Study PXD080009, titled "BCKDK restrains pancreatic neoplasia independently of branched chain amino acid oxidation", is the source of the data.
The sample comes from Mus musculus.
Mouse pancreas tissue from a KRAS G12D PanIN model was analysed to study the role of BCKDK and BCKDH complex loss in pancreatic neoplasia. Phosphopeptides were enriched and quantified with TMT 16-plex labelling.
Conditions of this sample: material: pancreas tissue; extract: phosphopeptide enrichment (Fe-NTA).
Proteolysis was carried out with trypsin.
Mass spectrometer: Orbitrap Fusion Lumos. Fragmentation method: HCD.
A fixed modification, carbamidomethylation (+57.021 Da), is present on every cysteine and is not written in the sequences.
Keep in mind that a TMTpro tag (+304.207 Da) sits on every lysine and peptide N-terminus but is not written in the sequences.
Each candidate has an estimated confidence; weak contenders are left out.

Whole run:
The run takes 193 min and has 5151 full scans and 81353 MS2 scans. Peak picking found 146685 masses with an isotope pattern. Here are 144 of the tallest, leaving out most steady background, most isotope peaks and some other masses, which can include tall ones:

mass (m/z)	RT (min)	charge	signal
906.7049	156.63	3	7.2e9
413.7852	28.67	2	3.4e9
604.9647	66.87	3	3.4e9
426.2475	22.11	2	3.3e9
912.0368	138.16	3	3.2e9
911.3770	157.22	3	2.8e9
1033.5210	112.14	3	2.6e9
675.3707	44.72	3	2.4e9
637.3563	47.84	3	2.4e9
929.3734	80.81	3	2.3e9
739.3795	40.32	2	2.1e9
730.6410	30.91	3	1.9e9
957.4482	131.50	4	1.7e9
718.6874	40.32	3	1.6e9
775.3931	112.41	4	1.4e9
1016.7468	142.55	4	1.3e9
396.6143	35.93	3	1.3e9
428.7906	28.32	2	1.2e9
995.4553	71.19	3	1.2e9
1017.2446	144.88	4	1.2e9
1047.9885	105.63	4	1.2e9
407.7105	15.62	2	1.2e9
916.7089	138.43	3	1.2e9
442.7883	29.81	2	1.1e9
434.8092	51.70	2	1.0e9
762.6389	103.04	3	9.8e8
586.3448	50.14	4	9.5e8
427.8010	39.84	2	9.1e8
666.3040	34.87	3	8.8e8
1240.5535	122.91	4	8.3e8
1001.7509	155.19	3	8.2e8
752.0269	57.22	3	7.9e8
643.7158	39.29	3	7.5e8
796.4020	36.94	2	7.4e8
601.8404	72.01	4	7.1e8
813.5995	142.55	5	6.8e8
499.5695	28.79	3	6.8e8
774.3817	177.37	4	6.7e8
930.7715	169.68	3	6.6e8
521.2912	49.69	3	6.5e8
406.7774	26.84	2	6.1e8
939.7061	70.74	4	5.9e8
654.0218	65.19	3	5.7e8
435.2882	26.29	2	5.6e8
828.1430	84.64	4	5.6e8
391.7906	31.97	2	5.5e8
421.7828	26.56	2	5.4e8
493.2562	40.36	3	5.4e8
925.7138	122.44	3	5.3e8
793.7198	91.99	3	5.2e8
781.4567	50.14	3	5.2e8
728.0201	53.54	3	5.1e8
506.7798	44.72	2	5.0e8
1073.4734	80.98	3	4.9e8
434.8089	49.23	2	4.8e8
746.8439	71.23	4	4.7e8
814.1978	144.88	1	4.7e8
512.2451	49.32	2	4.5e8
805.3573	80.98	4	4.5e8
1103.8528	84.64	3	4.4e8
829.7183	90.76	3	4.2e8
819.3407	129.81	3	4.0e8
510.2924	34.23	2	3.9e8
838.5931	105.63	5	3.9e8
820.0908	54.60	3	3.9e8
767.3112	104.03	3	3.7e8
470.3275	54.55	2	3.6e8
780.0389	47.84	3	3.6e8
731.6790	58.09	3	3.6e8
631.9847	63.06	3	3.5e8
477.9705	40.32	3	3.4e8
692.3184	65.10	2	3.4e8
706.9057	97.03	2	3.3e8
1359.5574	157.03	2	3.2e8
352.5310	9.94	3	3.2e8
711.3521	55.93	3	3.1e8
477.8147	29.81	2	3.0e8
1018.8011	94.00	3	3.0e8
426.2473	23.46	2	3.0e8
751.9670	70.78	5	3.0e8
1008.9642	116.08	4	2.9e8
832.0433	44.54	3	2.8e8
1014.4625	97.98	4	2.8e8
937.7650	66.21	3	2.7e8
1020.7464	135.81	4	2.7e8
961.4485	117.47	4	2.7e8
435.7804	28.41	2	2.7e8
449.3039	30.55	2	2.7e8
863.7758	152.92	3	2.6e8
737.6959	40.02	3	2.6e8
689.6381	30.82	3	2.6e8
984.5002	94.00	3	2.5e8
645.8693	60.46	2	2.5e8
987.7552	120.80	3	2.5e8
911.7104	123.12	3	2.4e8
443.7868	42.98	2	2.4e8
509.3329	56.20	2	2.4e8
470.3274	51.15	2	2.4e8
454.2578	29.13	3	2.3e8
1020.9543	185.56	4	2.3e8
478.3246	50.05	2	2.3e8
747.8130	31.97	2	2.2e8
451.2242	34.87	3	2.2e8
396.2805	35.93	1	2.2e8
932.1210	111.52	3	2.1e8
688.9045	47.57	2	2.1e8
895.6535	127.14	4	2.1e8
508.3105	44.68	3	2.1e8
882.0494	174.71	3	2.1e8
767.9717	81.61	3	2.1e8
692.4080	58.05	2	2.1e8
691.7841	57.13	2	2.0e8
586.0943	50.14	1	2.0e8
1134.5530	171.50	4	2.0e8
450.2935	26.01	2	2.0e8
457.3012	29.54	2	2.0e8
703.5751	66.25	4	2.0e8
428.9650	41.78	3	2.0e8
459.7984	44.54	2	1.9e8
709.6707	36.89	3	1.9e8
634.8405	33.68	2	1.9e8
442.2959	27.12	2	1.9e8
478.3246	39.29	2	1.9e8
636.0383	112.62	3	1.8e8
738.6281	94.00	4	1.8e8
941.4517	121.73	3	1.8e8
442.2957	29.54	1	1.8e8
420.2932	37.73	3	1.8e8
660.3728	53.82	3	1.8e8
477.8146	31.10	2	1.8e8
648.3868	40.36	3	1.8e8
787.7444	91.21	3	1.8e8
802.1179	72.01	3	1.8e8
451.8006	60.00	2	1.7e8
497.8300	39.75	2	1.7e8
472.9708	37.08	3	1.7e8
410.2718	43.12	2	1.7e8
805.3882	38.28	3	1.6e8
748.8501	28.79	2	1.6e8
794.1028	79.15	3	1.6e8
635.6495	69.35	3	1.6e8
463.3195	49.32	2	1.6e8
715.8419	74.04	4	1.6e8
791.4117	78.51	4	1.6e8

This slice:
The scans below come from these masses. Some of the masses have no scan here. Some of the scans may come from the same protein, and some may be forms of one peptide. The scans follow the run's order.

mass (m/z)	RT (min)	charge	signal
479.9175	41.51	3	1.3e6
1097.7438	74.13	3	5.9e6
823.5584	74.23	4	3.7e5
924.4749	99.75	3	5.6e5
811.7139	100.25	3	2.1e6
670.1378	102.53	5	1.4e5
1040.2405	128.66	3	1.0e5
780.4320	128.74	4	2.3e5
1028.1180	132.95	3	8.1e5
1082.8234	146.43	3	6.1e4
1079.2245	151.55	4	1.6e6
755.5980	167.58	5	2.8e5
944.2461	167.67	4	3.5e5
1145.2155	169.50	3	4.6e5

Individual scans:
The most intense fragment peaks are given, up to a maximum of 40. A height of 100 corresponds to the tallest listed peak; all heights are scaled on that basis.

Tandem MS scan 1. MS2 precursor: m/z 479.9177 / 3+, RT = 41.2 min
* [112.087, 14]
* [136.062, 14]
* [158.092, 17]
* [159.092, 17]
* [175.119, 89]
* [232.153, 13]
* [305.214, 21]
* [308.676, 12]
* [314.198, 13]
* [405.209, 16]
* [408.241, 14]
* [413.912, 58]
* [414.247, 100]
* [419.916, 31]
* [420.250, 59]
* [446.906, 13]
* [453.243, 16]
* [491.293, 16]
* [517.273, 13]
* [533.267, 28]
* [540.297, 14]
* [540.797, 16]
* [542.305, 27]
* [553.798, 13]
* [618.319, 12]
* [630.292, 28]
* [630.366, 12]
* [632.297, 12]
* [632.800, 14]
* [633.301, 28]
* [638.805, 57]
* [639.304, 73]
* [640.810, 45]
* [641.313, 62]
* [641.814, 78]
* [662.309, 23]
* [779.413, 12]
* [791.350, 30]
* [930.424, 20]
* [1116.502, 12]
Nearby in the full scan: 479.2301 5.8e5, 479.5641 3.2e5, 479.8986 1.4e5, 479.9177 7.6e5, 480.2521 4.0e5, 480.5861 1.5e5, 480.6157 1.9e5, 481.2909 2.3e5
Ion assignments: 175.12: y1 +R; 405.21: y3 +TE; 533.27: y4 +Q; 662.31: y5 +E; 791.35: y6 +E; 491.29: b1 +W; 453.24: b4++ +REE; 517.27: b5++ +Q; 158.09: y1-NH3; 930.42: y7-NH3; 630.37: b2-NH3; 112.09: immonium R-NH3; 159.09: immonium W; 305.21: whole tag
Peptide matches:
* WREEQTER (prob. 99%)
Protein: Clathrin light chain A (Clta, O08585)

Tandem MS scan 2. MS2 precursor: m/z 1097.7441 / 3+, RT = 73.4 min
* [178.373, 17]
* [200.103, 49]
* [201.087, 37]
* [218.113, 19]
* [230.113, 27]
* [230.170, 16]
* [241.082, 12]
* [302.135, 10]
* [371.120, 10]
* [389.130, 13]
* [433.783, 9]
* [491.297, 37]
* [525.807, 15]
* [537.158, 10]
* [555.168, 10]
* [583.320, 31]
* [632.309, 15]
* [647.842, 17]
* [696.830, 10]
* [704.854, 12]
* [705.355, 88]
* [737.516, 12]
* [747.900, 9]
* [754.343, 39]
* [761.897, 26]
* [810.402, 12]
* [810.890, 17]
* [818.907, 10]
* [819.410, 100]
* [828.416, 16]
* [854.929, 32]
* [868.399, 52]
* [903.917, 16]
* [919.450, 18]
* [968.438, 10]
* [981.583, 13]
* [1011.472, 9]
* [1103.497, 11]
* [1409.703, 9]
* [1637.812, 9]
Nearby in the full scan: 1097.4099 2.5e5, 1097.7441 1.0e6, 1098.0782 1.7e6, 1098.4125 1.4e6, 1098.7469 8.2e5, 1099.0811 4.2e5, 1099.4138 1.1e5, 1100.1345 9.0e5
Ion assignments: 218.11: y2 +QA; 737.52: b1 +K; 433.78: b2++ +E; 981.58: b3 +D; 491.30: b3++; 632.31: b5++ +S[+79.9663]D; 696.83: b6++ +E; 754.34: b7++ +D; 810.89: b8++ +L; 868.40: b9++ +D; 903.92: b10++ +A; 968.44: b11++ +E; 200.10: y2-H2O; 201.09: y2-NH3; 302.14: y3-NH3; 525.81: b4-H3PO4++; 583.32: b5-H3PO4++; 647.84: b6-H3PO4++; 1409.70: b7-H3PO4; 705.36: b7-H3PO4++; 761.90: b8-H3PO4++; 1637.81: b9-H3PO4; 819.41: b9-H3PO4++; 854.93: b10-H3PO4++; 919.45: b11-H3PO4++; 230.11: internal TQ; 389.13: internal DGDT
Peptide matches:
* KEDS[+79.9663]DEDLDAES[+79.9663]DS[+79.9663]DGEDGDTQA (prob. 80%)
* KEDS[+79.9663]DEDLDAESDS[+79.9663]DGEDGDT[+79.9663]QA (prob. 10%)
* KEDS[+79.9663]DEDLDAES[+79.9663]DSDGEDGDT[+79.9663]QA (prob. 5%)
The doubt is over which residue is modified.
Protein: Uncharacterized protein C9orf85 homolog (Q9CQ90)

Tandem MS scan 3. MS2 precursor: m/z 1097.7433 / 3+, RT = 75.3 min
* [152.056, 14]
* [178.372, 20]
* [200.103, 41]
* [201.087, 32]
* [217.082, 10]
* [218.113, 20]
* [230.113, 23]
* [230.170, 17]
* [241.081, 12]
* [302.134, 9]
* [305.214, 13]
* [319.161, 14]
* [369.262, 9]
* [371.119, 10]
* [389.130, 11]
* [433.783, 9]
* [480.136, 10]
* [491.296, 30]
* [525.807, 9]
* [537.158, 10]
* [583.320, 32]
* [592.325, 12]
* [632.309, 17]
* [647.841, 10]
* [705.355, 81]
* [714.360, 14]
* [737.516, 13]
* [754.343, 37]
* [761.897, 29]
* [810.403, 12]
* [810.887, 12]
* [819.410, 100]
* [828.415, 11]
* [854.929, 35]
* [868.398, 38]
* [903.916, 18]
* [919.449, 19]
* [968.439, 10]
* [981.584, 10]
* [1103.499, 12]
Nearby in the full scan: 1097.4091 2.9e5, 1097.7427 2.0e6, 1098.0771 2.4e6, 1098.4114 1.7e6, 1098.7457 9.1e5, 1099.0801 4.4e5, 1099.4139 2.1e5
Ion assignments: 218.11: y2 +QA; 319.16: y3 +T; 737.52: b1 +K; 369.26: b1++; 433.78: b2++ +E; 981.58: b3 +D; 491.30: b3++; 632.31: b5++ +S[+79.9663]D; 754.34: b7++ +ED; 810.89: b8++ +L; 868.40: b9++ +D; 903.92: b10++ +A; 968.44: b11++ +E; 200.10: y2-H2O; 201.09: y2-NH3; 302.13: y3-NH3; 525.81: b4-H3PO4++; 583.32: b5-H3PO4++; 647.84: b6-H3PO4++; 705.36: b7-H3PO4++; 761.90: b8-H3PO4++; 819.41: b9-H3PO4++; 854.93: b10-H3PO4++; 919.45: b11-H3PO4++; 217.08: internal DT; 230.11: internal TQ; 389.13: internal DGDT; 305.21: whole tag
Peptide matches:
* KEDS[+79.9663]DEDLDAES[+79.9663]DS[+79.9663]DGEDGDTQA (prob. 95%)
Protein: Uncharacterized protein C9orf85 homolog (Q9CQ90)

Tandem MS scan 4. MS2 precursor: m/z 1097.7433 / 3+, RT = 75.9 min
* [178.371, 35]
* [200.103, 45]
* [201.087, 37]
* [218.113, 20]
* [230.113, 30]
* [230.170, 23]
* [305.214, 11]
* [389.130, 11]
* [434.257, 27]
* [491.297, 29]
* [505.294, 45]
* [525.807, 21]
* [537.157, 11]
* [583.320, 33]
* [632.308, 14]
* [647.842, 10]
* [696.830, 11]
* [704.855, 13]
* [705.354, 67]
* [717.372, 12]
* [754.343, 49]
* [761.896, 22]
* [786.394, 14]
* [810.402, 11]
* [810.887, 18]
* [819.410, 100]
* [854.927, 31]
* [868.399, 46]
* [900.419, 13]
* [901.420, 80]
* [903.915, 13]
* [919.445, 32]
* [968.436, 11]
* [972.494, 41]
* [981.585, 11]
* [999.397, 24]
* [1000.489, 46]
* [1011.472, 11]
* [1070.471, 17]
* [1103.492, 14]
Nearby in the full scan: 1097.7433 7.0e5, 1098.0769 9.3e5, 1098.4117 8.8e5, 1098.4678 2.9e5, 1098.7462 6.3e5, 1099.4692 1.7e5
The same precursor as scan 3. Recurring here: scan 3's b3++, b5++, b7++, b8++, b9++, b10++, b11++ and y2.
Ion assignments: 218.11: y2 +QA; 981.59: b3 +KED; 491.30: b3++; 632.31: b5++ +S[+79.9663]D; 696.83: b6++ +E; 754.34: b7++ +D; 810.89: b8++ +L; 868.40: b9++ +D; 903.92: b10++ +A; 968.44: b11++ +E; 200.10: y2-H2O; 201.09: y2-NH3; 525.81: b4-H3PO4++; 583.32: b5-H3PO4++; 647.84: b6-H3PO4++; 705.35: b7-H3PO4++; 761.90: b8-H3PO4++; 819.41: b9-H3PO4++; 854.93: b10-H3PO4++; 919.45: b11-H3PO4++; 230.11: internal TQ; 389.13: internal DGDT; 305.21: whole tag
Peptide matches:
* KEDS[+79.9663]DEDLDAES[+79.9663]DS[+79.9663]DGEDGDTQA (prob. 50%)
* KEDS[+79.9663]DEDLDAESDS[+79.9663]DGEDGDT[+79.9663]QA (prob. 25%)
* KEDS[+79.9663]DEDLDAES[+79.9663]DSDGEDGDT[+79.9663]QA (prob. 15%)
The doubt is over which residue is modified.
Protein: Uncharacterized protein C9orf85 homolog (Q9CQ90)

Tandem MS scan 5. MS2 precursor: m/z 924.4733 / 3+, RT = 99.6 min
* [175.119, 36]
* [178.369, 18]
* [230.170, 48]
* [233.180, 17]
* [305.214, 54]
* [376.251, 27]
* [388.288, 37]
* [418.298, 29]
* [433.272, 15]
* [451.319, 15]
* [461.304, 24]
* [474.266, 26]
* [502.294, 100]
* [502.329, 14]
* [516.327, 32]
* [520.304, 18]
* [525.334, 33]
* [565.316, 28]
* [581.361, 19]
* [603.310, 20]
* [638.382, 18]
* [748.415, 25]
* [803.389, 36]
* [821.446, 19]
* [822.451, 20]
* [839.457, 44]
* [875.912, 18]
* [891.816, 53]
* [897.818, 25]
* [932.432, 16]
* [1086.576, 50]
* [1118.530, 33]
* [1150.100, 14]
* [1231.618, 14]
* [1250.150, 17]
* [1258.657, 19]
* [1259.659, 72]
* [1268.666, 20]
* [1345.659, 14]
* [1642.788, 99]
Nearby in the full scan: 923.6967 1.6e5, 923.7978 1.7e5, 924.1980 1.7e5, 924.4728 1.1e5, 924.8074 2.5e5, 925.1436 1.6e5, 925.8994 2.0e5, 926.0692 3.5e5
Ion assignments: 175.12: y1 +R; 474.27: y4 +IGE; 603.31: y5 +E; 803.39: y7 +AE; 932.43: y8 +E; 1118.53: y10 +SV; 1231.62: y11 +L; 1345.66: y12 +N; 1642.79: y15 +PEA; 1086.58: y17++ +PK; 376.25: b1 +A; 433.27: b2 +G; 565.32: b5++ +S[+79.9663]PK; 502.29: b3-H3PO4; 516.33: b5-H3PO4++; 891.82: precursor-H3PO4+++; 305.21: whole tag
Peptide matches:
* AGS[+79.9663]PKPEANLSVEAEEIGER (prob. 99%)
Protein: InaD-like protein (Patj, Q63ZW7)

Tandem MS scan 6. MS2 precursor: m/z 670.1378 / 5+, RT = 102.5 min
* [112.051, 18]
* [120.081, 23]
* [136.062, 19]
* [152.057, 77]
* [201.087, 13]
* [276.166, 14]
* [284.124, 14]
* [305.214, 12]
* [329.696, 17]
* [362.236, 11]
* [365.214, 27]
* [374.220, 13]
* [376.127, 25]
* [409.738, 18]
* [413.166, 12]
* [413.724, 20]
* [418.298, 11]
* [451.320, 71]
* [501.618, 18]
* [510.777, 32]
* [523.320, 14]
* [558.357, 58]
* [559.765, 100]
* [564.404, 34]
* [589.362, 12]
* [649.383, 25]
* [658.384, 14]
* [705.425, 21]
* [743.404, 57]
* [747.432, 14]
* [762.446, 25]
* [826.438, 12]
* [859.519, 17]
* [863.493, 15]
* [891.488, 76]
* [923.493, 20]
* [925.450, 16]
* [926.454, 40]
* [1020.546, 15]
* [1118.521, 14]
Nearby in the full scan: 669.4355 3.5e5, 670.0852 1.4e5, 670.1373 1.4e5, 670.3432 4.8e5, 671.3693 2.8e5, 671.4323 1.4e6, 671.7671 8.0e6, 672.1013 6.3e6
Ion assignments: 451.32: y1 +K; 564.40: y2 +L; 589.36: b4; 747.43: b6 +SA; 658.38: b5-H2O; 305.21: whole tag
Peptide matches:
* AAAASAAEAGIAT[+79.9663]PGTEGERDSDDALLK (prob. 40%)
* AAAASAAEAGIATPGT[+79.9663]EGERDSDDALLK (prob. 10%)
* AAAASAAEAGIATPGTEGERDS[+79.9663]DDALLK (prob. 5%)
* anything else (prob. 45%)
The doubt is over which residue is modified.
Protein: a variant or close relative of 26S proteasome non-ATPase regulatory subunit 4 (Psmd4, O35226), if the peptide is right

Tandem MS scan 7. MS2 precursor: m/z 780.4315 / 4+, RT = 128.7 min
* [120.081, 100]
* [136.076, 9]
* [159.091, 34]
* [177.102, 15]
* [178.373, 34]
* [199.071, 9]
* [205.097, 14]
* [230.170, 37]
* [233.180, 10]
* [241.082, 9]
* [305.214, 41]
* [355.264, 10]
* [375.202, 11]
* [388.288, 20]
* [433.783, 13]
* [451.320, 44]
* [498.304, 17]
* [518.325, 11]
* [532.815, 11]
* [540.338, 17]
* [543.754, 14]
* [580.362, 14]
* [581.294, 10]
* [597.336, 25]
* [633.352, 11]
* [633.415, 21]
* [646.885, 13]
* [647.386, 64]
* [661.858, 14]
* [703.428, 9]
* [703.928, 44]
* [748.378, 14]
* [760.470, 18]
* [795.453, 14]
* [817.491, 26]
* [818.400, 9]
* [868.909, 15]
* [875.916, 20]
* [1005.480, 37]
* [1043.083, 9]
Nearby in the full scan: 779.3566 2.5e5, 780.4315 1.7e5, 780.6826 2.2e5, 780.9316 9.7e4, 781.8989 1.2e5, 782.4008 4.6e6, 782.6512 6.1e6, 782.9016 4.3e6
Ion assignments: 451.32: y1 +K; 580.36: y2 +E; 795.45: y4 +NT; 433.78: b2++ +EK; 540.34: b4++ +VN; 647.39: b6++ +VD; 703.93: b7++ +I; 760.47: b8++ +I; 817.49: b9++ +N; 177.10: internal FG-CO; 205.10: internal FG; 375.20: internal INF; 120.08: immonium F; 305.21: whole tag
Peptide matches:
* EKVNVDIINFGEEEVNTEK (prob. 99%)
Protein: 26S proteasome non-ATPase regulatory subunit 4 (Psmd4, O35226)

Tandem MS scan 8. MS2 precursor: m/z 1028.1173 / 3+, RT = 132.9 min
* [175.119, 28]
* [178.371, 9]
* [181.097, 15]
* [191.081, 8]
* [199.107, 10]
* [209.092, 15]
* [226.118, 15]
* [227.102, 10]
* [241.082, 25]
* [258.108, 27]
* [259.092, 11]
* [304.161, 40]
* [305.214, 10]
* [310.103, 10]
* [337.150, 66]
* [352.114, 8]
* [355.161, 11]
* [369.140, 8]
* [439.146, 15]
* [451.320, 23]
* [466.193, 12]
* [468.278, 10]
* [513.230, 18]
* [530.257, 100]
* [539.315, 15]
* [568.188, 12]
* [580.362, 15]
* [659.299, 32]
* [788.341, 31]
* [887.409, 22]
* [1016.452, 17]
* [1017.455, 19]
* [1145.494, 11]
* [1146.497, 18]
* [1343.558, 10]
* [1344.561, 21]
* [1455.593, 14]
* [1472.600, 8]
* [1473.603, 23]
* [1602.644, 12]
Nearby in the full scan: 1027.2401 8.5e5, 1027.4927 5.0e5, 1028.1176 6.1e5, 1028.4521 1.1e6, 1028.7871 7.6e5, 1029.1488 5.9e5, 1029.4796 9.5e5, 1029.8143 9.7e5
Ion assignments: 451.32: y1 +K; 580.36: y2 +E; 468.28: b1 +Y; 539.32: b2 +A; 305.21: whole tag
Peptide matches:
* YAWT[+79.9663]DEEEDANS[+79.9663]LTADNLEK (prob. 30%)
* YAWT[+79.9663]DEEEDANSLT[+79.9663]ADNLEK (prob. 20%)
* YAWTDEEEDANS[+79.9663]LT[+79.9663]ADNLEK (prob. 5%)
* anything else (prob. 45%)
The doubt is over which residue is modified.
Protein: Centrosomal protein of 131 kDa (Cep131, Q62036), if the peptide is right

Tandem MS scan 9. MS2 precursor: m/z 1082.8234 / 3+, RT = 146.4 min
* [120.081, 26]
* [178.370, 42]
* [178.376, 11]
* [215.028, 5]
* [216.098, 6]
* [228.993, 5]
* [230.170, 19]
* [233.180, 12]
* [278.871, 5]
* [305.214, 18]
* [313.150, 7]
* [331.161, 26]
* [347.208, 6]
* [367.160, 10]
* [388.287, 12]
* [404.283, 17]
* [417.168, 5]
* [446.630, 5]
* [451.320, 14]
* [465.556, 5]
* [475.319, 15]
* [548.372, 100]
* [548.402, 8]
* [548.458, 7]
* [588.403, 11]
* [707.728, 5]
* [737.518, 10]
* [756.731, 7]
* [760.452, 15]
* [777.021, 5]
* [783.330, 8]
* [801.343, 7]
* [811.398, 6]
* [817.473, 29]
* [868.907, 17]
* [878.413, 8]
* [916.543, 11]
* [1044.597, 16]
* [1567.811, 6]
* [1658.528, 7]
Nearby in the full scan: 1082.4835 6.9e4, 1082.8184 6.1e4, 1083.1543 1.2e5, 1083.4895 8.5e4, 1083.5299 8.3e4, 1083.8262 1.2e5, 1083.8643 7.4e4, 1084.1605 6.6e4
Ion assignments: nothing assigned
Peptide matches: unknown

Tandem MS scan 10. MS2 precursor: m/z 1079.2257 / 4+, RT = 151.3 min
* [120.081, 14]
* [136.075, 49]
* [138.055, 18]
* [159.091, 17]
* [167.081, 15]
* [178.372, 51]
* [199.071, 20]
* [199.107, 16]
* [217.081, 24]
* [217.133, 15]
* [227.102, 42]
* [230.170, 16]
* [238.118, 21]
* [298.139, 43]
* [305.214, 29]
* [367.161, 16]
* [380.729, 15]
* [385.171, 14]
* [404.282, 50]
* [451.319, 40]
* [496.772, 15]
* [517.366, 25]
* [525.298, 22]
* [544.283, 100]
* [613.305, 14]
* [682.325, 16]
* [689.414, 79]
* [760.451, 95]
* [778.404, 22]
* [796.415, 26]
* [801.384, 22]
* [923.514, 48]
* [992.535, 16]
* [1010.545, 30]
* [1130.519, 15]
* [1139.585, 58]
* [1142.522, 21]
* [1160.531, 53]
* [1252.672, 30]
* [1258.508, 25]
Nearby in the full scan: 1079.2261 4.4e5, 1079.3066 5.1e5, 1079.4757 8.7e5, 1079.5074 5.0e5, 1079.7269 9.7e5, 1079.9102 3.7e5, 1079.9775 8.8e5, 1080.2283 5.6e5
Ion assignments: 544.28: y5; 1258.51: y11; 404.28: b1 +V; 517.37: b2 +L; 689.41: b4 +GD; 760.45: b5 +A; 923.51: b6 +Y; 1010.55: b7 +S; 1139.59: b8 +E; 1252.67: b9 +L; 613.31: y6-H3PO4; 801.38: y8-H3PO4; 1160.53: y11-H3PO4; 992.54: b7-H2O; 199.07: internal SE-H2O; 199.11: internal EP-CO; 217.08: internal SE; 227.10: internal EP; 298.14: internal APE; 385.17: internal EPSA; 120.08: immonium F; 136.08: immonium Y; 159.09: immonium W; 305.21: whole tag
Peptide matches:
* VLGDAYSELSENSESWEPSAPEASSEPFDTSS[+79.9663]PQSGR (prob. 85%)
* anything else (prob. 15%)
Protein: Zinc fingers and homeoboxes protein 3 (Zhx3, Q8C0Q2)

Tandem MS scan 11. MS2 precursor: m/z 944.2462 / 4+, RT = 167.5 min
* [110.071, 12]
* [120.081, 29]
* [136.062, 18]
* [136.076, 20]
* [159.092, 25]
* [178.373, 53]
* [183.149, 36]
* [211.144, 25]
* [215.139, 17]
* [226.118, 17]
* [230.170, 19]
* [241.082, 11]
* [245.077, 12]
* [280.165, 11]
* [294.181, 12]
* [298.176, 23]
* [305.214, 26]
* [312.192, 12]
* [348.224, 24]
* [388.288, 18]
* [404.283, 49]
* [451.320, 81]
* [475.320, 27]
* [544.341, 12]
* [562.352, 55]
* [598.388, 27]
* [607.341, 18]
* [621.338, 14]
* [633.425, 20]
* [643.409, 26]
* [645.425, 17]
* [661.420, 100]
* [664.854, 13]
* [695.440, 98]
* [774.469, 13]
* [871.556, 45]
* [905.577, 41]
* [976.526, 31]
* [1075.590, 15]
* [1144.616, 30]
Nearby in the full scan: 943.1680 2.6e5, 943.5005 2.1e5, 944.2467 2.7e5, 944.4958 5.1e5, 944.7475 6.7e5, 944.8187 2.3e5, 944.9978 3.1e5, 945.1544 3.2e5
Ion assignments: 451.32: y1 +K; 598.39: y2 +F; 695.44: y3 +P; 348.22: y3++; 905.58: y5 +PL; 404.28: b1 +V; 645.43: b3 +LQ; 774.47: b4 +E; 976.53: b6 +SD; 1075.59: b7 +V; 1144.62: b8-H3PO4; 280.17: internal SLP-H2O; 294.18: internal PLT-H2O; 298.18: internal SLP; 312.19: internal PLT; 120.08: immonium F; 305.21: whole tag
Peptide matches:
* VLQESDVS[+79.9663]PSSSTTSLPISPLTEEPLPFK (prob. 85%)
* anything else (prob. 15%)
Protein: Serine-rich coiled-coil domain-containing protein 1 (Ccser1, Q8C0C4)

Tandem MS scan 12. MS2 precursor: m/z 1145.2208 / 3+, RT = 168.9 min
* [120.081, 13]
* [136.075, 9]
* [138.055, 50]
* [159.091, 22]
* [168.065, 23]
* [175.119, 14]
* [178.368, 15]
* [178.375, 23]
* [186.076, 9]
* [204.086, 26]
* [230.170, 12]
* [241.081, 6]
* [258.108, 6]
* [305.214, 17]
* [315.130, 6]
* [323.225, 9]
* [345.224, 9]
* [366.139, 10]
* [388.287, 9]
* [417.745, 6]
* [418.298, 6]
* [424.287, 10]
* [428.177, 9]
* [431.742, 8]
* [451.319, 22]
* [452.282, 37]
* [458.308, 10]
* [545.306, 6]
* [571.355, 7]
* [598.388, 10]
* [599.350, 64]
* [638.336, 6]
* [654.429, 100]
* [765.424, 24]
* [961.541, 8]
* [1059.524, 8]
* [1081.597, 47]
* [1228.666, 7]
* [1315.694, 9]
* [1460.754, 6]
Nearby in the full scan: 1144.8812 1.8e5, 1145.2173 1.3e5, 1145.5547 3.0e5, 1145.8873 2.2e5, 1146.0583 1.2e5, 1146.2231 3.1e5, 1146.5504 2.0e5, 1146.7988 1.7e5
Ion assignments: 175.12: y1 +R; 345.22: y3 +GL; 458.31: y4 +L; 654.43: y6 +PV; 1081.60: y10; 1228.67: y11 +F; 1315.69: y12 +S; 452.28: b1 +F; 599.35: b2 +F; 1059.52: b6; 765.42: b4-H3PO4; 961.54: b6-H3PO4; 424.29: a1; 571.36: a2; 258.11: internal QE; 315.13: internal QEG; 428.18: internal PSQD; 120.08: immonium F; 159.09: immonium W; 305.21: whole tag
Peptide matches:
* FFPS[+79.9663]PVQEGAWESQGSSFPSQDPVLGLR (prob. 90%)
Protein: Zinc finger protein 746 (Znf746, Q3U133)

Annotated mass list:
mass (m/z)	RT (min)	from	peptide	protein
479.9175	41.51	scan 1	WREEQTER	Clta
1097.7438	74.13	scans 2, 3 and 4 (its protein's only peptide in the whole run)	KEDS[+79.9663]DEDLDAES[+79.9663]DS[+79.9663]DGEDGDTQA	Uncharacterized protein C9orf85 homolog (Q9CQ90) (rests on one peptide)
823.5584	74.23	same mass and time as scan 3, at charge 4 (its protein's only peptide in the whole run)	KEDS[+79.9663]DEDLDAES[+79.9663]DS[+79.9663]DGEDGDTQA	Uncharacterized protein C9orf85 homolog (Q9CQ90) (rests on one peptide)
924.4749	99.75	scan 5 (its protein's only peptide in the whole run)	AGS[+79.9663]PKPEANLSVEAEEIGER	Patj (rests on one peptide)
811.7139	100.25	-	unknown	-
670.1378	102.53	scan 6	AAAASAAEAGIAT[+79.9663]PGTEGERDSDDALLK (only a guess)	a variant or close relative of Psmd4, if the peptide is right
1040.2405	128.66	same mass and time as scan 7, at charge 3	EKVNVDIINFGEEEVNTEK	Psmd4
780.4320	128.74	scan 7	EKVNVDIINFGEEEVNTEK	Psmd4
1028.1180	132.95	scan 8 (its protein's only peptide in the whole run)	YAWT[+79.9663]DEEEDANS[+79.9663]LTADNLEK (only a guess)	Cep131, if the peptide is right (rests on one peptide)
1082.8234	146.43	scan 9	unknown	-
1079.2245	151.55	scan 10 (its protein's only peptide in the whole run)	VLGDAYSELSENSESWEPSAPEASSEPFDTSS[+79.9663]PQSGR	Zhx3 (rests on one peptide)
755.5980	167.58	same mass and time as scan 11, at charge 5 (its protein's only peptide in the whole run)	VLQESDVS[+79.9663]PSSSTTSLPISPLTEEPLPFK	Ccser1 (rests on one peptide)
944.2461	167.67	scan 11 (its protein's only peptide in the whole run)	VLQESDVS[+79.9663]PSSSTTSLPISPLTEEPLPFK	Ccser1 (rests on one peptide)
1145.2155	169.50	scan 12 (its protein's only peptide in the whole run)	FFPS[+79.9663]PVQEGAWESQGSSFPSQDPVLGLR	Znf746 (rests on one peptide)